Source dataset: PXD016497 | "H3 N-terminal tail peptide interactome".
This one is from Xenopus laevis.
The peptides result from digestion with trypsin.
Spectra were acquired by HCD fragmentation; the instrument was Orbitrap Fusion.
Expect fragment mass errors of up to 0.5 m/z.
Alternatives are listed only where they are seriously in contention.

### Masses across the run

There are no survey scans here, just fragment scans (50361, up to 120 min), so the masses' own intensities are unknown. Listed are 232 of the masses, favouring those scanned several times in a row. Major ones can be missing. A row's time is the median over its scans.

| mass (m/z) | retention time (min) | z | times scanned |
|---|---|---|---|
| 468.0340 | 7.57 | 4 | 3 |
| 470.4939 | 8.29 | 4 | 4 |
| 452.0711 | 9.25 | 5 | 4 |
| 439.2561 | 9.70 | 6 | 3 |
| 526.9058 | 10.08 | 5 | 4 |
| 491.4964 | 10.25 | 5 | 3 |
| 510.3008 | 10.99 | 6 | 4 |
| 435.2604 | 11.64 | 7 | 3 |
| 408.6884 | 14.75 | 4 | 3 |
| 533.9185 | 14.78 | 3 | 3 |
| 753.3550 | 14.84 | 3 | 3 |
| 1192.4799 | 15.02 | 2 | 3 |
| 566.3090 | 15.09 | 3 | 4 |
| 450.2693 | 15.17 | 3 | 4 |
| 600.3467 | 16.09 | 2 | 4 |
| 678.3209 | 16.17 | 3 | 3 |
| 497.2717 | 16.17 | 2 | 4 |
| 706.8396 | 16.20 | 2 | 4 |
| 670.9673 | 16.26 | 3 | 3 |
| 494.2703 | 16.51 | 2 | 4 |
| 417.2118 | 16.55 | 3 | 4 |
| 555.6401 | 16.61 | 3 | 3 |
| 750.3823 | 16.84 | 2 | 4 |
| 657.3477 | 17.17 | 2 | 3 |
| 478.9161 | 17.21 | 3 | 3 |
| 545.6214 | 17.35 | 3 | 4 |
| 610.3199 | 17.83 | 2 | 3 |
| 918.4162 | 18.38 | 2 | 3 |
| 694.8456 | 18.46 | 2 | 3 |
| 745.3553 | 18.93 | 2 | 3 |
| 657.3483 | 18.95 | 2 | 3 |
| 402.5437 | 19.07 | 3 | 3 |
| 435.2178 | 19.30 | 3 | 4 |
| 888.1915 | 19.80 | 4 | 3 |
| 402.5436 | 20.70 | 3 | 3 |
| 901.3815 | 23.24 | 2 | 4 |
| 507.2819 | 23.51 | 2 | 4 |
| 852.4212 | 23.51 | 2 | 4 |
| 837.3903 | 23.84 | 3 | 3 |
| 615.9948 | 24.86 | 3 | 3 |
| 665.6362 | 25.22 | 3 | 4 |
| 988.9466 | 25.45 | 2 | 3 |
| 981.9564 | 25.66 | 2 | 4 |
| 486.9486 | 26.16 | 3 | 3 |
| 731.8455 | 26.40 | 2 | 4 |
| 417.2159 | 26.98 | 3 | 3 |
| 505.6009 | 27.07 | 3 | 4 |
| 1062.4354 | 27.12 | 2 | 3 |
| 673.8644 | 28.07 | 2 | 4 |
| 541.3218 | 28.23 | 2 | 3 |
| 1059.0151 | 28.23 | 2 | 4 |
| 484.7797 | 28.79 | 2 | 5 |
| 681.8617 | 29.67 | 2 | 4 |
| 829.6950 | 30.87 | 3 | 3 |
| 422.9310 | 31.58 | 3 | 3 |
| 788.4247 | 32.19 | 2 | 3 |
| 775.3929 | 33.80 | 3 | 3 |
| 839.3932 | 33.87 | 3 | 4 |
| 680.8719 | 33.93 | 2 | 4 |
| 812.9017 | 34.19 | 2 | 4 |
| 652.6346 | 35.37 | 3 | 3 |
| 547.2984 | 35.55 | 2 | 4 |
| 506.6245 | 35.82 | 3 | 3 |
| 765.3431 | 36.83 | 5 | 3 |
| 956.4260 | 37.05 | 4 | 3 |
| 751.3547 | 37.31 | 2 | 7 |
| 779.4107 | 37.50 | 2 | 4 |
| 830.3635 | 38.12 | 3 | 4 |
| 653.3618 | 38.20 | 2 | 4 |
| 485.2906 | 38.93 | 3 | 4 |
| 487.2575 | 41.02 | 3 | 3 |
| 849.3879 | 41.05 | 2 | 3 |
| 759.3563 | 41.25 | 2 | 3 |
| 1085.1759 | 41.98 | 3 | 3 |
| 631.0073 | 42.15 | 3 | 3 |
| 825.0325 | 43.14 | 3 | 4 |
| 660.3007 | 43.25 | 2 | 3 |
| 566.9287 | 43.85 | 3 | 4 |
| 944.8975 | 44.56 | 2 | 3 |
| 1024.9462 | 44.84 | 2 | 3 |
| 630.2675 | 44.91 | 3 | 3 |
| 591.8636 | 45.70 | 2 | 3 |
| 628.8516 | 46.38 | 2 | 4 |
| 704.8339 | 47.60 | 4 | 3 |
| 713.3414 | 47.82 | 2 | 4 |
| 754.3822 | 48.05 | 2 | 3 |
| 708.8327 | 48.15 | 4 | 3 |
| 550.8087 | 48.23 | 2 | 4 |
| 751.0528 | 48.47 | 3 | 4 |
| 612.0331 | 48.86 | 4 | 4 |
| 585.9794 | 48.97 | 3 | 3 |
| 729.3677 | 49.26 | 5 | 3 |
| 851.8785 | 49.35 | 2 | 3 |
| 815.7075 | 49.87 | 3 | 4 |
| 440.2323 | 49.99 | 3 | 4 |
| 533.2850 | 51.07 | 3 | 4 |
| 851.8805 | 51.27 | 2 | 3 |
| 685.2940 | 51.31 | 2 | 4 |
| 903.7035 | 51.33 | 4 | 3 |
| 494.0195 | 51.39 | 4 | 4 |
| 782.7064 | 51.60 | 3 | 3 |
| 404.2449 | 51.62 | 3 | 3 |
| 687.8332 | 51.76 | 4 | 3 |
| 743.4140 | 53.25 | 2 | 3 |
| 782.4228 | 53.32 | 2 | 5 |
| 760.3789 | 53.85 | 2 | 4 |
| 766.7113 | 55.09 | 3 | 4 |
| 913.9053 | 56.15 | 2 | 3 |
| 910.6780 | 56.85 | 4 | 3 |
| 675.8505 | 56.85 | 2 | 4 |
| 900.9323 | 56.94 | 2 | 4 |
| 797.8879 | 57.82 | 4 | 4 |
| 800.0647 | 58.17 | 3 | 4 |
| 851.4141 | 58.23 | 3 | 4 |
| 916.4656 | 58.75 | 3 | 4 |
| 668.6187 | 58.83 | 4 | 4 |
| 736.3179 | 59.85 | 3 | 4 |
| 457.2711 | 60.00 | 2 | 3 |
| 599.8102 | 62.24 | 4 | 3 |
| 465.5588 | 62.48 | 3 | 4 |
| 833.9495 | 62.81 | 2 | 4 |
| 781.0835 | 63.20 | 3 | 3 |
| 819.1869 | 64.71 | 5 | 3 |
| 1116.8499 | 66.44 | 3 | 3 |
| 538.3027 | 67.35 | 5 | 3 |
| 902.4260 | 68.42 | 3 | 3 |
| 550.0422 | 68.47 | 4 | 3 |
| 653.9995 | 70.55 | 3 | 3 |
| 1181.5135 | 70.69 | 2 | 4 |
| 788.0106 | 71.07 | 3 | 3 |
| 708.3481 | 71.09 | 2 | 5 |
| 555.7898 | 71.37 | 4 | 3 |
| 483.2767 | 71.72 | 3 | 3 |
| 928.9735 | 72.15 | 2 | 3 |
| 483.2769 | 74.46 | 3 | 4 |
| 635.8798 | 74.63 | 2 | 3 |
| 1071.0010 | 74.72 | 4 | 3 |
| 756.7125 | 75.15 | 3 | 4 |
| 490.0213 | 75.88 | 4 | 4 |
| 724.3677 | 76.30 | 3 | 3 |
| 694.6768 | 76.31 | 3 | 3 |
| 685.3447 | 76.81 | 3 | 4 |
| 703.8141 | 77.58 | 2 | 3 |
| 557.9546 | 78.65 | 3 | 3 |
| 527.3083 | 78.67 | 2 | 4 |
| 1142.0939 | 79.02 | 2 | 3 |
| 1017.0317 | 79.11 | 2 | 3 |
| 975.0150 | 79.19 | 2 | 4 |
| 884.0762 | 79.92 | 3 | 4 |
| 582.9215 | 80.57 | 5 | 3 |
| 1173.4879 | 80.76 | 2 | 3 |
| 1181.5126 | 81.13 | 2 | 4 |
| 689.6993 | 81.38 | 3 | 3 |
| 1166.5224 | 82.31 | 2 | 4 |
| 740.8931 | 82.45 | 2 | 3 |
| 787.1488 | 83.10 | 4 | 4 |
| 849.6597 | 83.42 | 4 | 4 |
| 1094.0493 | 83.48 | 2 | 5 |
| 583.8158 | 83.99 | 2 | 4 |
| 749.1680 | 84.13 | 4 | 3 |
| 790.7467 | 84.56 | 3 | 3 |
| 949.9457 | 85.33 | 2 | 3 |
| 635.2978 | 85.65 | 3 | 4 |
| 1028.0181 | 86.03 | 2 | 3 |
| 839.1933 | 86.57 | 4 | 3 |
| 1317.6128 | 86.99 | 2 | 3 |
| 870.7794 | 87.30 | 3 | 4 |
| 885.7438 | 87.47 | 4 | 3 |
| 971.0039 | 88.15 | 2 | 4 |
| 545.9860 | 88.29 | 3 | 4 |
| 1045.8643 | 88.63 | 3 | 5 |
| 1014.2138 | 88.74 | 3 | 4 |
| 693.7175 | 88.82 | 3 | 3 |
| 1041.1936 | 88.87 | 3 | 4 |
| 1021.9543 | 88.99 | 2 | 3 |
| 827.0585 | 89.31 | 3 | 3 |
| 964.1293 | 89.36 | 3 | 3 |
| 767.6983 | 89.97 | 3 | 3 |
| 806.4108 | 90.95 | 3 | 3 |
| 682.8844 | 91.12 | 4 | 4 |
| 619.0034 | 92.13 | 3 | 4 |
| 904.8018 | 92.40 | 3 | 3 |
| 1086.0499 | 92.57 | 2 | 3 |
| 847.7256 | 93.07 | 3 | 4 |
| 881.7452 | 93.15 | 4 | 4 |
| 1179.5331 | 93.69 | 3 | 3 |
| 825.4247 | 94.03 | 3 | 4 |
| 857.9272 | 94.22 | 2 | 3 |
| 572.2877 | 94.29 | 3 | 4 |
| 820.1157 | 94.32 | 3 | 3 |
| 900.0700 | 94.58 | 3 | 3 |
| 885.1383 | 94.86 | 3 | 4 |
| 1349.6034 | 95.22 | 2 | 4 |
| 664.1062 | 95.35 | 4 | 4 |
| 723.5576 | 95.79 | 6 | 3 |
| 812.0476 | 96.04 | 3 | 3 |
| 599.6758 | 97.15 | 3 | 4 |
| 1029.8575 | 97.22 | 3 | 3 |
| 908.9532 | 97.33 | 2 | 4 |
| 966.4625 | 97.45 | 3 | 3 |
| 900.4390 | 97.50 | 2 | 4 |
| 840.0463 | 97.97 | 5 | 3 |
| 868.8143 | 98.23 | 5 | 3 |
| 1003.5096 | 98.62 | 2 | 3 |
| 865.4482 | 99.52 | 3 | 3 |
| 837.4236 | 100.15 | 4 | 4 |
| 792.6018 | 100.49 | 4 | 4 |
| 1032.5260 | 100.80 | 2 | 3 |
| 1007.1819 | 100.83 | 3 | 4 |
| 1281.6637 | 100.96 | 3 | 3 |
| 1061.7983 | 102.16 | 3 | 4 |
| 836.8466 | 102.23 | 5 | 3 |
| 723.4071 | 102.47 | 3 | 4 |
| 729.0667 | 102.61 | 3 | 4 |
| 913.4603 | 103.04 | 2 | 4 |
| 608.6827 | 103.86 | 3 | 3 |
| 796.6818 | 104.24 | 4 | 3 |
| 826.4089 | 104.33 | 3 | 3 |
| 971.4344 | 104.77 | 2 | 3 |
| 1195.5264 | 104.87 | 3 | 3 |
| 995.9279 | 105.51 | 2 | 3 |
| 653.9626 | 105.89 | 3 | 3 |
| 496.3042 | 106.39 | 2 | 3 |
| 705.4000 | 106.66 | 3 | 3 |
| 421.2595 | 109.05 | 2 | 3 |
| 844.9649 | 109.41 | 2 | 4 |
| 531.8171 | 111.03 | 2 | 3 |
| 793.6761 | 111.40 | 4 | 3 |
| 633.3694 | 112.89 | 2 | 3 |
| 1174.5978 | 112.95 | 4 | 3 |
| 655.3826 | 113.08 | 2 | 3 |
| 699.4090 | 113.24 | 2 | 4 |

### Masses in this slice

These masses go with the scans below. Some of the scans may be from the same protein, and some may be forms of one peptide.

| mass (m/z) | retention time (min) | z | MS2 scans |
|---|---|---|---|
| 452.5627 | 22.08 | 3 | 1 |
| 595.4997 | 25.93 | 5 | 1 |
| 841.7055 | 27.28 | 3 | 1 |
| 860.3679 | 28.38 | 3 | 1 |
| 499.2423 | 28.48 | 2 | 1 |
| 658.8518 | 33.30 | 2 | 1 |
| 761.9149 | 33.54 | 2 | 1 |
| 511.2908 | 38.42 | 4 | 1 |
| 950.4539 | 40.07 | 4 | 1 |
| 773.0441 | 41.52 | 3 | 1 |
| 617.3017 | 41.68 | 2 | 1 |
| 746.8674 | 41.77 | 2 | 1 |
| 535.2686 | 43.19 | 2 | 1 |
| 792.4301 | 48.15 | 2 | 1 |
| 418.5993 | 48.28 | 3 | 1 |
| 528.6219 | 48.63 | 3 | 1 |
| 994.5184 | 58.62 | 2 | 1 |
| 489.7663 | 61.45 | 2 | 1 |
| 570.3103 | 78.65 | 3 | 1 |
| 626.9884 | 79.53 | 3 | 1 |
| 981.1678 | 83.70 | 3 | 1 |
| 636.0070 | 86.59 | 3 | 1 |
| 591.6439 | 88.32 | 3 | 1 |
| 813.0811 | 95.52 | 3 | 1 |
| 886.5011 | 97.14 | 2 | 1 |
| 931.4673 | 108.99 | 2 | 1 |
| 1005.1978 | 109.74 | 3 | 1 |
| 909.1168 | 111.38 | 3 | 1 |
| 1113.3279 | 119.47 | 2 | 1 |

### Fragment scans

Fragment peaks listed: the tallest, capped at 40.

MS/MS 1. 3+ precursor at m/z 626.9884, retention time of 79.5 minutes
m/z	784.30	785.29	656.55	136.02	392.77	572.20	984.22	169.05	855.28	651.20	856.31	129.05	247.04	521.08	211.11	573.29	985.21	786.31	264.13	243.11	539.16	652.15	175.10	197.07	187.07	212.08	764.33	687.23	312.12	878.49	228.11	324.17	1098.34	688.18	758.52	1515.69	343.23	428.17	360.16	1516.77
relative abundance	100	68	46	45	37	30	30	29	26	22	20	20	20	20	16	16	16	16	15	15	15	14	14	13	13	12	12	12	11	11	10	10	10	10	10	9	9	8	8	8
Putative peptide: QYYTLLNQAPDFLHR 90%
Source protein: Ras GTPase-activating protein-binding protein 1 isoform X1 (g3bp1.S, A0A8J0UMJ8)
Peak identities: 136.02 imm Y; 175.10 y1; 228.11 b3²⁺; 264.13 a2; 312.12 y2; 392.77 y6²⁺; 428.17 y7²⁺; 539.16 b4-NH3 or b9-H2O²⁺; 572.20 y4; 651.20 b5-H2O; 687.23 y5; 764.33 b6-H2O; 784.30 y6; 855.28 y7

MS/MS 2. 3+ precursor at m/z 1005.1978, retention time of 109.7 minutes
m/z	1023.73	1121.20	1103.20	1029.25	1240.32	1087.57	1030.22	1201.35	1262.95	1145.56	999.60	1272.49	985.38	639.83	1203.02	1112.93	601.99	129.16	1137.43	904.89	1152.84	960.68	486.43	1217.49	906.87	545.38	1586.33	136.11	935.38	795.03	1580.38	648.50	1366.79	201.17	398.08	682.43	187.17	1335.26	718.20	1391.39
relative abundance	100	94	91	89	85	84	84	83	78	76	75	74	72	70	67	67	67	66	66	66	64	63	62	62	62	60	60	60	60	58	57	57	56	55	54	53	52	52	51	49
Putative peptide: none found

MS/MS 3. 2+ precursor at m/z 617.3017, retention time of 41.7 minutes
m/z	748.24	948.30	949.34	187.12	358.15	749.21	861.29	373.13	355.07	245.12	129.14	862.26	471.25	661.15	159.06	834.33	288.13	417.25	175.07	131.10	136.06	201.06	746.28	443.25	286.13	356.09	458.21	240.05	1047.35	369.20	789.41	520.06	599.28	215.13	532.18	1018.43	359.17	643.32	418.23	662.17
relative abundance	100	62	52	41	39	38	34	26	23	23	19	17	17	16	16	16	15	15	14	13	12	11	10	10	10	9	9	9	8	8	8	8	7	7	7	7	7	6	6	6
Putative peptide: ADVSISEDELR 99%
Source protein: DNA helicase (xrcc6.L, Q6AZR6)
Peak identities: 159.06 a2; 175.07 y1; 187.12 b2; 286.13 b3; 288.13 y2; 355.07 b4-H2O; 373.13 b4; 417.25 y3; 458.21 a5; 532.18 y4; 643.32 y5-H2O; 661.15 y5; 662.17 y5 13C; 748.24 y6; 749.21 y6 13C; 789.41 a8; 861.29 y7; 862.26 y7 13C; 948.30 y8; 1047.35 y9

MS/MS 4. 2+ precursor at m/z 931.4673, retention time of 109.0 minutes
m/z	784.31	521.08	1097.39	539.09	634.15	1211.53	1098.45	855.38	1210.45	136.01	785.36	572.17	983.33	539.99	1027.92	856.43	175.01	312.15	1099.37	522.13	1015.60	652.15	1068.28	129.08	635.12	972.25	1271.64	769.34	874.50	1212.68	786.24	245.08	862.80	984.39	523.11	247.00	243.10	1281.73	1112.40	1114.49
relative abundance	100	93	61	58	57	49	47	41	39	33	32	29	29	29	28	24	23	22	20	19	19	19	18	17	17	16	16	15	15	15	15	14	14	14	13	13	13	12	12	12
Against scan 1, the neutral mass is about 17.02 Da lighter. The peaks in common include that scan's y1, y2, y4, y6 and y7.
Putative peptide: [Gln->pyro-Glu]-QYYTLLNQAPDFLHR 99%
Source protein: Ras GTPase-activating protein-binding protein 1 isoform X1 (g3bp1.S, A0A8J0UMJ8)
Peak identities: 136.01 imm Y; 175.01 y1; 247.00 a2; 312.15 y2; 521.08 b4-H2O; 539.09 b4; 572.17 y4; 634.15 b5-H2O; 652.15 b5; 784.31 y6; 785.36 y6 13C; 855.38 y7; 856.43 y7 13C; 983.33 y8; 984.39 y8 13C; 1097.39 y9; 1098.45 y9 13C; 1210.45 y10

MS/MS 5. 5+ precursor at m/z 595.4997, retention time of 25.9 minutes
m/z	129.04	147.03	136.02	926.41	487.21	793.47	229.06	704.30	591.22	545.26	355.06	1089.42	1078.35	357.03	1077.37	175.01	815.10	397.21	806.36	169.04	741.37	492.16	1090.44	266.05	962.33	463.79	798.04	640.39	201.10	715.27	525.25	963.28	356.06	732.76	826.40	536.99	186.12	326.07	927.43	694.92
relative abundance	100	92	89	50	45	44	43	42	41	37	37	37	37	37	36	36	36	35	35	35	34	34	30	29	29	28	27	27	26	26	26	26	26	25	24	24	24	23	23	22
Putative peptide: SSSYVHGGLDSNGKPVEAVYGQTDIHKK 90%
Source protein: Ras GTPase-activating protein-binding protein 1 isoform X1 (g3bp1.S, A0A8J0UMJ8)
Peak identities: 129.04 y1-H2O; 136.02 imm Y; 147.03 y1; 175.01 b2; 463.79 y8²⁺ or b14³⁺; 525.25 y4; 545.26 y9²⁺; 640.39 y5; 694.92 y12²⁺; 741.37 y6; 793.47 b16²⁺; 926.41 y8; 927.43 y8 13C; 1089.42 y9

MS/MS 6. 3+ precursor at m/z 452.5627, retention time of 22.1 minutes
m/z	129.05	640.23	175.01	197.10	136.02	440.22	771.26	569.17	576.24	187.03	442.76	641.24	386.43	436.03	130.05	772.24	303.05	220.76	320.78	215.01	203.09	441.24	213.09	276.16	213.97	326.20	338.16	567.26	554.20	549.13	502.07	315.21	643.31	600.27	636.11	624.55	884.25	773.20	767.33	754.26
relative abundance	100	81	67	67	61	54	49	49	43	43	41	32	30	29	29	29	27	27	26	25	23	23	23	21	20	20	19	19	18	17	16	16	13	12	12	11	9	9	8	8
Putative peptide: QLETLMAEHQR 99%
Source protein: Pericentriolar material 1 protein (pcm1, Q9PVV4)
Peak identities: 175.01 y1; 220.76 y3²⁺; 303.05 y2; 320.78 y5²⁺; 386.43 y6²⁺; 440.22 y3; 442.76 y7²⁺; 567.26 b5-H2O; 569.17 y4; 640.23 y5; 641.24 y5 13C; 754.26 y6-NH3; 771.26 y6; 772.24 y6 13C; 884.25 y7

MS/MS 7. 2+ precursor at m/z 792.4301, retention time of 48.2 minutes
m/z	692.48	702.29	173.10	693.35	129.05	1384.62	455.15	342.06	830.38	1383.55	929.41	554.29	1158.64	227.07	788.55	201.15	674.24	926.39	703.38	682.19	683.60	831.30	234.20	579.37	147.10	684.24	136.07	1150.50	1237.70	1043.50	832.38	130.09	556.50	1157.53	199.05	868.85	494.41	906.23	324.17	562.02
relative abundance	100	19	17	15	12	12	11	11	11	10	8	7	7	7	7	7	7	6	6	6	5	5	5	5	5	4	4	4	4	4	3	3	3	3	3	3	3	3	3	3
Putative peptide: TVPEDLVKPEELSK 99%
Source protein: Pre-mRNA-processing factor 19 (LOC108697536, A0A1L8FFG3)
Peak identities: 129.05 y1-H2O; 147.10 y1; 173.10 a2; 201.15 b2; 234.20 y2; 579.37 y10²⁺; 684.24 y6-H2O; 692.48 y12²⁺; 702.29 y6; 703.38 y6 13C; 830.38 y7; 831.30 y7 13C; 929.41 y8; 1157.53 y10; 1237.70 b11; 1383.55 y12

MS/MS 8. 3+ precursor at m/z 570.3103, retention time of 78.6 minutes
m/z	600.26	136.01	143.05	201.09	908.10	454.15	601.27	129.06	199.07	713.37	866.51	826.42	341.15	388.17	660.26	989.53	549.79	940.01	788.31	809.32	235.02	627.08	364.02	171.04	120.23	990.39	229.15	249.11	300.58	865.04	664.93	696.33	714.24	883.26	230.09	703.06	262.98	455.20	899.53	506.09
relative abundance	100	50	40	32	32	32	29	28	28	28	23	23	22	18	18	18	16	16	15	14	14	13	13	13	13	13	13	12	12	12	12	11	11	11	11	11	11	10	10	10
Putative peptide: VEDFTQYIIPDKLK 90%
Source protein: H/ACA ribonucleoprotein complex non-core subunit NAF1 (naf1.L, A0A8J0TCY8)
Peak identities: 129.06 y1-H2O; 136.01 imm Y; 201.09 a2; 229.15 b2; 300.58 y5²⁺; 388.17 y3; 600.26 y5; 601.27 y5 13C; 696.33 y6-NH3; 713.37 y6; 714.24 y6 13C; 826.42 y7; 883.26 b7; 989.53 y8; 990.39 y8 13C

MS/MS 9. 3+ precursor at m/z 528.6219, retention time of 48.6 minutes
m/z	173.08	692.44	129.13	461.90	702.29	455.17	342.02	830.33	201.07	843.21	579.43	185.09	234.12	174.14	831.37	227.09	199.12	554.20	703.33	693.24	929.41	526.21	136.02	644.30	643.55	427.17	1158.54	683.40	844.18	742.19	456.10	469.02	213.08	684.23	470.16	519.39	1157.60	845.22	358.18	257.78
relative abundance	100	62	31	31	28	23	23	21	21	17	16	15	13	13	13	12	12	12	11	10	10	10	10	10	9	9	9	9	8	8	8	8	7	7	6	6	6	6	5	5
Same neutral mass as scan 7, in a different charge state and at about the same time. Shared peaks include scan 7's b2, y2, y6, y7, y8, y10, y10²⁺ and y12²⁺.
Putative peptide: TVPEDLVKPEELSK 99%
Source protein: Pre-mRNA-processing factor 19 (LOC108697536, A0A1L8FFG3)
Peak identities: 129.13 y1-H2O; 173.08 a2; 201.07 b2; 234.12 y2; 427.17 b4; 461.90 y12³⁺; 579.43 y10²⁺; 644.30 y11²⁺; 683.40 y12-H2O²⁺; 692.44 y12²⁺; 702.29 y6; 703.33 y6 13C; 742.19 y13²⁺; 830.33 y7; 831.37 y7 13C; 929.41 y8; 1157.60 y10

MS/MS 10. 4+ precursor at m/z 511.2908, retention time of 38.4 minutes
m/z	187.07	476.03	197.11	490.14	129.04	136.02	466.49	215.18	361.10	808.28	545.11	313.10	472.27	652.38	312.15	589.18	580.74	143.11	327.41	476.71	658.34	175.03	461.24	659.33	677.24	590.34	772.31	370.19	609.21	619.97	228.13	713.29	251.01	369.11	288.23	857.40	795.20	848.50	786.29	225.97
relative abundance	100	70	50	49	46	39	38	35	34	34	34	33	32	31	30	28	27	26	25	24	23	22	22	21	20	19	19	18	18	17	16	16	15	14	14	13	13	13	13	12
Putative peptide: QKNIKLNLPAADFVSDIR 95%
Source protein: Histone-lysine N-methyltransferase, H3 lysine-36 specific (nsd1.S, A0A1L8GV05)
Peak identities: 129.04 b2²⁺; 175.03 y1; 288.23 y2; 476.71 b8²⁺; 490.14 y4; 589.18 y5

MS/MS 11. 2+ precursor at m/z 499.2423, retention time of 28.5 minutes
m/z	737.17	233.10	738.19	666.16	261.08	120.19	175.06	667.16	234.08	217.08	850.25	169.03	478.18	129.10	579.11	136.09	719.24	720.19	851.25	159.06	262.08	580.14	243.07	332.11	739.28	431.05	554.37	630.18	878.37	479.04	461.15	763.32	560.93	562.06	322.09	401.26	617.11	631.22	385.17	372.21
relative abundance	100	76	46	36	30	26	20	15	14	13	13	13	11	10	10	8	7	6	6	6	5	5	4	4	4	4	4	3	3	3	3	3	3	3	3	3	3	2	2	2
Putative peptide: FLASTGMDR 99%
Source protein: Pre-mRNA-processing factor 19 (LOC108697536, A0A1L8FFG3)
Peak identities: 175.06 y1; 233.10 a2; 243.07 b2-H2O; 261.08 b2; 332.11 b3; 401.26 b4-H2O; 461.15 y4-NH3; 478.18 y4; 479.04 y4 13C; 579.11 y5; 580.14 y5 13C; 666.16 y6; 667.16 y6 13C; 719.24 y7-H2O; 737.17 y7; 738.19 y7 13C; 850.25 y8; 851.25 y8 13C

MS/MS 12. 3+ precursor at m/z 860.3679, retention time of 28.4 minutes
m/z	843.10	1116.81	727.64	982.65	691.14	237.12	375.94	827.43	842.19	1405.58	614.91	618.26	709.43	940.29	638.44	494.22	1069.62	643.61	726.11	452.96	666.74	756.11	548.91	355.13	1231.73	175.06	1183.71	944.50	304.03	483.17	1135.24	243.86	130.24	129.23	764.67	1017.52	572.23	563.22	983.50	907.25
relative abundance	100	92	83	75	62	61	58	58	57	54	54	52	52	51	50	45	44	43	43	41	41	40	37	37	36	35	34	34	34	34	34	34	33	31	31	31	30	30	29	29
Putative peptide: none found

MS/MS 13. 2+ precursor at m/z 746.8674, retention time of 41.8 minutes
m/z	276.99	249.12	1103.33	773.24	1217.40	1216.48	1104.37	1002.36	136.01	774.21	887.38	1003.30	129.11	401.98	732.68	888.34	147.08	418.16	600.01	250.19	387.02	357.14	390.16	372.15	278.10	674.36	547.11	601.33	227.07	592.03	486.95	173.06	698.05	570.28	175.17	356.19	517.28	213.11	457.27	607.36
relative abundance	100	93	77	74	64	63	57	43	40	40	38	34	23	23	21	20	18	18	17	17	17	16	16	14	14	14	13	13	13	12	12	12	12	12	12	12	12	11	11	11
Putative peptide: IYLTDNPEETAAR 99%
Source protein: DCC-interacting protein 13-alpha (appl1.L, Q6P9I3)
Peak identities: 136.01 imm Y; 175.17 y1; 249.12 a2; 276.99 b2; 372.15 b3-H2O; 387.02 y7²⁺; 390.16 b3; 418.16 y4; 547.11 y5; 773.24 y7; 774.21 y7 13C; 887.38 y8; 888.34 y8 13C; 1002.36 y9; 1003.30 y9 13C; 1103.33 y10; 1104.37 y10 13C; 1216.48 y11

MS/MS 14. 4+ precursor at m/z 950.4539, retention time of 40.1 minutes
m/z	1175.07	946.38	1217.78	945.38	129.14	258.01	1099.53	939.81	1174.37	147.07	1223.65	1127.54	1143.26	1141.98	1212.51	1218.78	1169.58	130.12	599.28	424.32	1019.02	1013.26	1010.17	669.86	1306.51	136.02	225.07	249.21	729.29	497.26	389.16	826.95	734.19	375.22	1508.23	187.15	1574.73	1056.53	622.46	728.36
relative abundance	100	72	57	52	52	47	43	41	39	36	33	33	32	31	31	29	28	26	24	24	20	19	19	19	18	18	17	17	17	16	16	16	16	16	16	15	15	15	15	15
Putative peptide: unassigned

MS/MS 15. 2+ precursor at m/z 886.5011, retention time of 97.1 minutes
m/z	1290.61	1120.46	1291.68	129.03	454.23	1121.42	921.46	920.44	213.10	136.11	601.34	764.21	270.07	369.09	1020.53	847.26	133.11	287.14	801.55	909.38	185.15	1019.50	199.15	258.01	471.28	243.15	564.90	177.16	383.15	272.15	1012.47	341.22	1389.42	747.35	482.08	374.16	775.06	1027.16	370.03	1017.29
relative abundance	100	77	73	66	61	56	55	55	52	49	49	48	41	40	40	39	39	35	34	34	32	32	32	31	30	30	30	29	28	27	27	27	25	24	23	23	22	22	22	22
Putative peptide: LGPDVGLTVGVYNLVQK 99%
Source protein: DNA helicase (xrcc6.L, Q6AZR6)
Peak identities: 129.03 y1-H2O; 136.11 imm Y; 258.01 y2-NH3; 374.16 y3; 383.15 b4; 482.08 b5; 601.34 y5; 747.35 y6-NH3; 764.21 y6; 801.55 y15²⁺; 909.38 b10; 920.44 y8; 1019.50 y9; 1120.46 y10; 1121.42 y10 13C; 1290.61 y12; 1291.68 y12 13C

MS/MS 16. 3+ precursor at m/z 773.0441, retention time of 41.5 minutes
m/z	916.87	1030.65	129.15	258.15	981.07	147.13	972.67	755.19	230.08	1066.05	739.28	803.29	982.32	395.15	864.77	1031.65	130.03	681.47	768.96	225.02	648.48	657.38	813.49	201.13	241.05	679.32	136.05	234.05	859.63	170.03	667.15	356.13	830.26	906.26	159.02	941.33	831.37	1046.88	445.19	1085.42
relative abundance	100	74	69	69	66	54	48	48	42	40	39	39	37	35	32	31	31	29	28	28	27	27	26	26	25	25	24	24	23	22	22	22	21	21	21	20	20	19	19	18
Putative peptide: WAVQNLEDGARGNGAVSQTESK 99%
Source protein: Cullin-9 (XELAEV_18026429mg, A0A974HIR8)
Peak identities: 129.15 y1-H2O; 147.13 y1; 159.02 imm W; 230.08 a2; 234.05 y2; 258.15 b2; 679.32 y6; 681.47 y14²⁺; 739.28 y15²⁺; 803.29 y16²⁺; 813.49 a7; 906.26 y9; 916.87 y18²⁺; 981.07 y19²⁺; 1030.65 y20²⁺; 1066.05 y21²⁺

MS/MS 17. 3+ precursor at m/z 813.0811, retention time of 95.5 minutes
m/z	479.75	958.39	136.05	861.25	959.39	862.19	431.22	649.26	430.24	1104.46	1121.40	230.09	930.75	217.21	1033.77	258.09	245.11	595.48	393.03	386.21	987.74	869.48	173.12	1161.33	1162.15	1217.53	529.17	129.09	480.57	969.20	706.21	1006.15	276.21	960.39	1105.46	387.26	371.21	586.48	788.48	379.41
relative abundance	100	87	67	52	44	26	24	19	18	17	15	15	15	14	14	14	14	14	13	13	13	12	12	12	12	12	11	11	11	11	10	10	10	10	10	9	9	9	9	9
Putative peptide: IGSLAEEFKELVYPPGYNPEGK 90%
Source protein: DNA helicase (xrcc6.L, Q6AZR6)
Peak identities: 129.09 y1-H2O; 136.05 imm Y; 230.09 a3; 258.09 b3; 371.21 b4; 430.24 y4; 431.22 y8²⁺; 479.75 y9²⁺; 861.25 y8; 862.19 y8 13C; 869.48 y15²⁺; 958.39 y9; 959.39 y9 13C; 1033.77 y18²⁺; 1104.46 b10; 1105.46 b10 13C; 1121.40 y10; 1217.53 b11

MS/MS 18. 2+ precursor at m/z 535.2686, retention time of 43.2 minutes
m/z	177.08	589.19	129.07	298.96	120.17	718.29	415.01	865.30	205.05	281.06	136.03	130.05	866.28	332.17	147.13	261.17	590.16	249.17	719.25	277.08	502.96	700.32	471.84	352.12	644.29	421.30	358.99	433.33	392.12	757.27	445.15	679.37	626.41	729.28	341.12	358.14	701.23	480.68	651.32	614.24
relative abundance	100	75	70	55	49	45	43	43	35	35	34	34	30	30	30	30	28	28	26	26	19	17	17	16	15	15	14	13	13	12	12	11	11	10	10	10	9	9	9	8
Putative peptide: GFFEGSIANK 99%
Source protein: Coatomer subunit alpha (copa.L, A0A8J0TIC5)
Peak identities: 120.17 imm F; 129.07 y1-H2O; 147.13 y1; 177.08 a2; 205.05 b2; 261.17 y2; 332.17 y3; 352.12 b3; 433.33 y8²⁺; 445.15 y4; 589.19 y6; 590.16 y6 13C; 700.32 y7-H2O; 701.23 y7-H2O 13C; 718.29 y7; 719.25 y7 13C; 865.30 y8; 866.28 y8 13C

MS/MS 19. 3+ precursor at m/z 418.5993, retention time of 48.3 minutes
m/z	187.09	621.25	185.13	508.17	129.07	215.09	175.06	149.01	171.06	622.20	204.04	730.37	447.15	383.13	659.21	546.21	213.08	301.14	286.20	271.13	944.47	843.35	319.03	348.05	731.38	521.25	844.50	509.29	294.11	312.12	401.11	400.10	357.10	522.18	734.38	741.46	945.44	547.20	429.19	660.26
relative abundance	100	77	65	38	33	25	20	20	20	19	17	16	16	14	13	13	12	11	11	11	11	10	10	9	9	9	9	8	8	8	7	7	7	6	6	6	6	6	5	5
Putative peptide: VIPTLALVKDGK 99%
Source protein: Thioredoxin domain-containing protein 9 (txndc9.L, Q7SYR8)
Peak identities: 129.07 y1-H2O; 185.13 a2; 187.09 y2-NH3; 204.04 y2; 213.08 b2; 301.14 y3-H2O; 319.03 y3; 348.05 y10³⁺; 383.13 a4; 429.19 y4-H2O; 447.15 y4; 521.25 y10²⁺; 546.21 y5; 547.20 y5 13C; 659.21 y6; 660.26 y6 13C; 730.37 y7; 731.38 y7 13C; 843.35 y8; 944.47 y9; 945.44 y9 13C

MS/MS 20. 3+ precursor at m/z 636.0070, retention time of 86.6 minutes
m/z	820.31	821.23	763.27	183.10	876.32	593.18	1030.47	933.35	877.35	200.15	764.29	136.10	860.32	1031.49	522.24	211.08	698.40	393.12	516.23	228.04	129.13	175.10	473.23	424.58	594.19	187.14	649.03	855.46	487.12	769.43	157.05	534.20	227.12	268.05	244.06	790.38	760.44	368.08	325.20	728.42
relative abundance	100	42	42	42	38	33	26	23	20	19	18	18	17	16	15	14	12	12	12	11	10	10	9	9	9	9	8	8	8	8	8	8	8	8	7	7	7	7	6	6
Putative peptide: NLDKEYLPIGGLAEFAR 99%
Source protein: Aspartate aminotransferase (got2.L, Q7SZS3)
Peak identities: 136.10 imm Y; 157.05 y1-H2O; 175.10 y1; 211.08 b2-NH3; 228.04 b2; 325.20 b3-H2O; 393.12 y3; 487.12 b8²⁺; 522.24 y4; 593.18 y5; 594.19 y5 13C; 763.27 y7 or b6; 820.31 y8; 821.23 y8 13C; 876.32 b7; 877.35 b7 13C; 933.35 y9; 1030.47 y10; 1031.49 y10 13C

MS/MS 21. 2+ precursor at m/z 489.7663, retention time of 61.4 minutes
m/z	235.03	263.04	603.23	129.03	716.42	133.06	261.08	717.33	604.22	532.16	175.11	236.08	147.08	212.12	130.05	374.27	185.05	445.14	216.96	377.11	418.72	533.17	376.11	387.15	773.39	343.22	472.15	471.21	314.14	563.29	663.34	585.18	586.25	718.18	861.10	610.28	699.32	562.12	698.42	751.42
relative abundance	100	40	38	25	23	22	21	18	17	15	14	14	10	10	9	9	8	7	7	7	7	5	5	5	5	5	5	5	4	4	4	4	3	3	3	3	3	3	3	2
Putative peptide: DFLASALNK 99%
Source protein: Pericentriolar material 1 protein (pcm1, Q9PVV4)
Peak identities: 129.03 y1-H2O; 147.08 y1; 235.03 a2; 261.08 y2; 263.04 b2; 374.27 y3; 376.11 b3; 445.14 y4; 532.16 y5; 533.17 y5 13C; 585.18 y6-H2O; 603.23 y6; 604.22 y6 13C; 698.42 y7-H2O; 699.32 y7-NH3; 716.42 y7

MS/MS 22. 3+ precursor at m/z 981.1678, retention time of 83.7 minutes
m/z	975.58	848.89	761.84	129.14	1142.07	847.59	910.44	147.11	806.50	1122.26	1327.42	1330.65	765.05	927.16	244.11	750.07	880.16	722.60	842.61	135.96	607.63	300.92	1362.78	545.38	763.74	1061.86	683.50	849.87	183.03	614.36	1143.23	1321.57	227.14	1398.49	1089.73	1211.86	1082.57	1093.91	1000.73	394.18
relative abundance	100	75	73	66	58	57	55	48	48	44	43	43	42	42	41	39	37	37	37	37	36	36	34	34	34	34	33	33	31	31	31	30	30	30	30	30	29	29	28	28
Putative peptide: [Acetyl]-MLSRPKPGESEEDLLQFQHQFLAAK 90%
Source protein: RNA polymerase II-associated protein 1 (XELAEV_18041091mg, A0A974C1H2)
Peak identities: 129.14 y1-H2O; 147.11 y1; 545.38 y9²⁺; 683.50 b12-H2O²⁺; 722.60 y12²⁺; 750.07 b13²⁺; 806.50 b14²⁺; 847.59 b21³⁺; 927.16 b16²⁺; 975.58 prec-H2O³⁺; 1000.73 b17²⁺; 1089.73 y9; 1093.91 y19²⁺; 1327.42 b22²⁺; 1330.65 y11; 1362.78 b23²⁺; 1398.49 b24²⁺

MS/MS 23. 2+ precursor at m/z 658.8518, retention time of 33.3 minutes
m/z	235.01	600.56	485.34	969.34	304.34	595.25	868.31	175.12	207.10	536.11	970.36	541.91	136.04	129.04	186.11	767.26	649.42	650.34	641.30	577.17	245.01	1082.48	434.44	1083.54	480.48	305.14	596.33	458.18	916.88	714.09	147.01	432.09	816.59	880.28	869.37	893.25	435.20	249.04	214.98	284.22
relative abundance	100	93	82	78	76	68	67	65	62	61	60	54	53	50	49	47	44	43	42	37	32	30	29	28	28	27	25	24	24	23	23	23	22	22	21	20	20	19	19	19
Putative peptide: YALTTGDHGIIR 99%
Source protein: Coatomer subunit alpha (copa.L, A0A8J0TIC5)
Peak identities: 175.12 y1; 207.10 a2; 235.01 b2; 432.09 b4-NH3; 434.44 y8²⁺; 458.18 y4; 485.34 y9²⁺; 541.91 y10²⁺; 577.17 y11²⁺ or y5-H2O; 595.25 y5; 596.33 y5 13C; 649.42 prec-H2O²⁺; 767.26 y7; 868.31 y8; 869.37 y8 13C; 969.34 y9; 970.36 y9 13C; 1082.48 y10

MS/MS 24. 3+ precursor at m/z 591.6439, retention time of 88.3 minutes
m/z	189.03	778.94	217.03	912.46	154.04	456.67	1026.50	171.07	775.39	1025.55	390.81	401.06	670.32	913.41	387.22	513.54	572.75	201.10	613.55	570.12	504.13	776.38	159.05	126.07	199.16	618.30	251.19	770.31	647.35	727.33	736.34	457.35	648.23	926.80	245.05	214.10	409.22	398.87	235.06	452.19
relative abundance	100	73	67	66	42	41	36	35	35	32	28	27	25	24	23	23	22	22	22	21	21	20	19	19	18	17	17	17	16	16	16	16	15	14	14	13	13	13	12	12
Putative peptide: SESEDSILHQLFIVR 99%
Source protein: DCC-interacting protein 13-alpha (appl1.L, Q6P9I3)
Peak identities: 189.03 a2; 217.03 b2; 387.22 y3; 409.22 y10³⁺; 456.67 y7²⁺; 513.54 y8²⁺; 570.12 y9²⁺; 613.55 y10²⁺; 647.35 y5; 775.39 y6; 776.38 y6 13C; 778.94 y13²⁺; 912.46 y7; 913.41 y7 13C; 1025.55 y8

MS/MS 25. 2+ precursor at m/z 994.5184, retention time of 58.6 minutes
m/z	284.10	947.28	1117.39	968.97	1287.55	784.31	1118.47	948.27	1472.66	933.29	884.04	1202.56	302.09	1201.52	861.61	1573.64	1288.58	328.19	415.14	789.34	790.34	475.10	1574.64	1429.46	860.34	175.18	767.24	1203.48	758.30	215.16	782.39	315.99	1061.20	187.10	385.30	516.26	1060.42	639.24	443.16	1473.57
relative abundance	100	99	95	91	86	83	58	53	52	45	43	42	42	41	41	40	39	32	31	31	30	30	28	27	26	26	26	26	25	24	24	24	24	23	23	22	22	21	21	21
Putative peptide: STLITGQGLGISAGQEEAQK 99%
Source protein: RNA polymerase II-associated protein 1 (XELAEV_18041091mg, A0A974C1H2)
Peak identities: 284.10 b3-H2O; 302.09 b3; 328.19 y3-H2O; 415.14 b4; 475.10 y4; 516.26 b5; 758.30 b8; 789.34 y7; 860.34 y8; 947.28 y9; 948.27 y9 13C; 1060.42 y10; 1117.39 y11; 1118.47 y11 13C; 1287.55 y13; 1288.58 y13 13C; 1472.66 y15; 1473.57 y15 13C; 1573.64 y16; 1574.64 y16 13C

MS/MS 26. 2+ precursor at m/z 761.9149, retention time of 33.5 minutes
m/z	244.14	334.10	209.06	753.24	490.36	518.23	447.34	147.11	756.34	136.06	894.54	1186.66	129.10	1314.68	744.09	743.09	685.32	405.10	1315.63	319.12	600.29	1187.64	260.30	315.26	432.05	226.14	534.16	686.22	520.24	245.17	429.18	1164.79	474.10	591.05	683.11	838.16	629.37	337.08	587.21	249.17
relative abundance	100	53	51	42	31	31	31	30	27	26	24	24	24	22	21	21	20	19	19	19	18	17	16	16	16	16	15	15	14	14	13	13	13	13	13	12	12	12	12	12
Putative peptide: HAQTEEVVVGNVIK 90%
Source protein: Pericentriolar material 1 protein (pcm1, Q9PVV4)
Peak identities: 129.10 y1-H2O; 147.11 y1; 209.06 b2; 260.30 y2; 319.12 b3-H2O; 337.08 b3; 629.37 y6; 753.24 prec-H2O²⁺; 894.54 b8; 1186.66 y11; 1187.64 y11 13C; 1314.68 y12; 1315.63 y12 13C

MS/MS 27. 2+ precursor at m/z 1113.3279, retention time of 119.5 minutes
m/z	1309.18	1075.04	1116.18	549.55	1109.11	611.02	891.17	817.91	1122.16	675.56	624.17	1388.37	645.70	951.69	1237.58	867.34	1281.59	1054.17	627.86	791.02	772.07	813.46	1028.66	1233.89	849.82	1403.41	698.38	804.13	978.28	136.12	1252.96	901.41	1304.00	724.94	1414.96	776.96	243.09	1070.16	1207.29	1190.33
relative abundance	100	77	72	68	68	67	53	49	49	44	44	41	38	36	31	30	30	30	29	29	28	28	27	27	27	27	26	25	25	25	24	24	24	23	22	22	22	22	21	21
Putative peptide: unidentified

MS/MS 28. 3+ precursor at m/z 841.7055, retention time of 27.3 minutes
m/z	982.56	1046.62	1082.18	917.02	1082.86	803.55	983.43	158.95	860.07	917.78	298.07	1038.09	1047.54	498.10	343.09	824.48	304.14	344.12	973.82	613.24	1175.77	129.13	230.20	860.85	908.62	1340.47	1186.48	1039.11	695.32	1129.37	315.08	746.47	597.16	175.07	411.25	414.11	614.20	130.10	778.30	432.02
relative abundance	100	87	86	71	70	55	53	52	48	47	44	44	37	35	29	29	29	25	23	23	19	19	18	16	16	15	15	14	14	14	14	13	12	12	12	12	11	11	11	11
Putative peptide: SSWAQMNINSNNQSGTNNRDER 90%
Source protein: Pericentriolar material 1 protein (pcm1, Q9PVV4)
Peak identities: 158.95 imm W; 175.07 y1 or b2; 304.14 y2; 343.09 b3-H2O; 414.11 b4-H2O; 432.02 b4; 498.10 y13³⁺; 746.47 y13²⁺; 803.55 y14²⁺ or y6; 860.07 y15²⁺; 917.02 y16²⁺; 973.82 y17-H2O²⁺ or y17-NH3²⁺; 982.56 y17²⁺; 1046.62 y18²⁺; 1082.18 y19²⁺

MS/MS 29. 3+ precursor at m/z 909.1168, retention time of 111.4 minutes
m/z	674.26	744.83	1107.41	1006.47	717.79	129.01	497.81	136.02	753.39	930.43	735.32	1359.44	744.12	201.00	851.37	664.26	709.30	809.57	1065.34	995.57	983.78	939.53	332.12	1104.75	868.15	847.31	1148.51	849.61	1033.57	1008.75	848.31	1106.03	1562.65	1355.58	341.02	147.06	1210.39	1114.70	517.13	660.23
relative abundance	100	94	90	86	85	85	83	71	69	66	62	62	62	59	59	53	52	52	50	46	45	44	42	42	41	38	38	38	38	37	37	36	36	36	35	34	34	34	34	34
Putative peptide: [Gln->pyro-Glu]-QWAEVLHFTDHSALTTGLAFGQNAK 99%
Source protein: Pre-mRNA-processing factor 19 (LOC108697536, A0A1L8FFG3)
Peak identities: 129.01 y1-H2O; 147.06 y1; 332.12 y3; 341.02 a3; 497.81 b8²⁺; 517.13 y5; 664.26 y6; 674.26 b11²⁺; 717.79 b12²⁺; 735.32 y7; 753.39 b13²⁺; 847.31 b7; 939.53 b17²⁺; 1006.47 y10; 1008.75 y19²⁺; 1065.34 y20²⁺; 1107.41 y11; 1114.70 y21²⁺; 1210.39 b10

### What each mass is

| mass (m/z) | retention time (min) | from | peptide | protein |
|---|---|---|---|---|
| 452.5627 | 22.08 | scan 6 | QLETLMAEHQR | pcm1 |
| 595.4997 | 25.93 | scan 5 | SSSYVHGGLDSNGKPVEAVYGQTDIHKK | g3bp1.S |
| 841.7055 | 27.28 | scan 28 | SSWAQMNINSNNQSGTNNRDER | pcm1 |
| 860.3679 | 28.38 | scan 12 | unlabelled | - |
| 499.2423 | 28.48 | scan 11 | FLASTGMDR | Pre-mRNA-processing factor 19 (A0A1L8FFG3) |
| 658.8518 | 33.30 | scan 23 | YALTTGDHGIIR | copa.L |
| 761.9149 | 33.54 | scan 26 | HAQTEEVVVGNVIK | pcm1 |
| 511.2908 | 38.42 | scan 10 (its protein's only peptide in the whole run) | QKNIKLNLPAADFVSDIR | nsd1.S (rests on one peptide) |
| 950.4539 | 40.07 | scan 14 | unlabelled | - |
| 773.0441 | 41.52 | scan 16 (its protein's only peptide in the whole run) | WAVQNLEDGARGNGAVSQTESK | Cullin-9 (A0A974HIR8) (rests on one peptide) |
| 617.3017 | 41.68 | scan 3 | ADVSISEDELR | xrcc6.L |
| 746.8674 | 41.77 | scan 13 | IYLTDNPEETAAR | appl1.L |
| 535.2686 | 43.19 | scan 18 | GFFEGSIANK | copa.L |
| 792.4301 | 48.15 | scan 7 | TVPEDLVKPEELSK | Pre-mRNA-processing factor 19 (A0A1L8FFG3) |
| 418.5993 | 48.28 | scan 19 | VIPTLALVKDGK | txndc9.L |
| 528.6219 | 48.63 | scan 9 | TVPEDLVKPEELSK | Pre-mRNA-processing factor 19 (A0A1L8FFG3) |
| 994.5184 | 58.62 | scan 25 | STLITGQGLGISAGQEEAQK | RNA polymerase II-associated protein 1 (A0A974C1H2) |
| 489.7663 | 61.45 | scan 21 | DFLASALNK | pcm1 |
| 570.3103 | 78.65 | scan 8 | VEDFTQYIIPDKLK | naf1.L |
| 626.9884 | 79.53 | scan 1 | QYYTLLNQAPDFLHR | g3bp1.S |
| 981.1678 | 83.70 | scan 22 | [Acetyl]-MLSRPKPGESEEDLLQFQHQFLAAK | RNA polymerase II-associated protein 1 (A0A974C1H2) |
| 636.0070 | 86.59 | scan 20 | NLDKEYLPIGGLAEFAR | got2.L |
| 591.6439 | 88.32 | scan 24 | SESEDSILHQLFIVR | appl1.L |
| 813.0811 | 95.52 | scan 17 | IGSLAEEFKELVYPPGYNPEGK | xrcc6.L |
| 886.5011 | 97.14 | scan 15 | LGPDVGLTVGVYNLVQK | xrcc6.L |
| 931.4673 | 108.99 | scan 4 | [Gln->pyro-Glu]-QYYTLLNQAPDFLHR | g3bp1.S |
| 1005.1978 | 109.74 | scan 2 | unlabelled | - |
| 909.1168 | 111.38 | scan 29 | [Gln->pyro-Glu]-QWAEVLHFTDHSALTTGLAFGQNAK | Pre-mRNA-processing factor 19 (A0A1L8FFG3) |
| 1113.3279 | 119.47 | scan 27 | unlabelled | - |

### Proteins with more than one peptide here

- Scans 1, 4 and 5: 2 peptides of Ras GTPase-activating protein-binding protein 1 isoform X1 (g3bp1.S, A0A8J0UMJ8). These scans cover residues 51-65 and 70-97 of its 503 residues.
- Scans 3, 15 and 17: 3 peptides of DNA helicase (xrcc6.L, Q6AZR6). These scans cover residues 261-277, 516-537 and 557-567 of its 611 residues.
- Scans 6, 21, 26 and 28: 4 peptides of Pericentriolar material 1 protein (pcm1, Q9PVV4). These scans cover residues 169-177, 592-613, 876-886 and 1370-1383 of its 2031 residues.
- Scans 7, 9, 11 and 29: 3 peptides of Pre-mRNA-processing factor 19 (LOC108697536, A0A1L8FFG3). These scans cover residues 193-206 and 464-497 of its 504 residues.
- Scans 13 and 24: 2 peptides of DCC-interacting protein 13-alpha (appl1.L, Q6P9I3). These scans cover residues 377-389 and 488-502 of its 708 residues.
- Scans 18 and 23: 2 peptides of Coatomer subunit alpha (copa.L, A0A8J0TIC5). These scans cover residues 567-578 and 832-841 of its 1240 residues.
- Scans 22 and 25: 2 peptides of RNA polymerase II-associated protein 1 (XELAEV_18041091mg, A0A974C1H2). These scans cover residues 1-25 and 209-228 of its 1422 residues.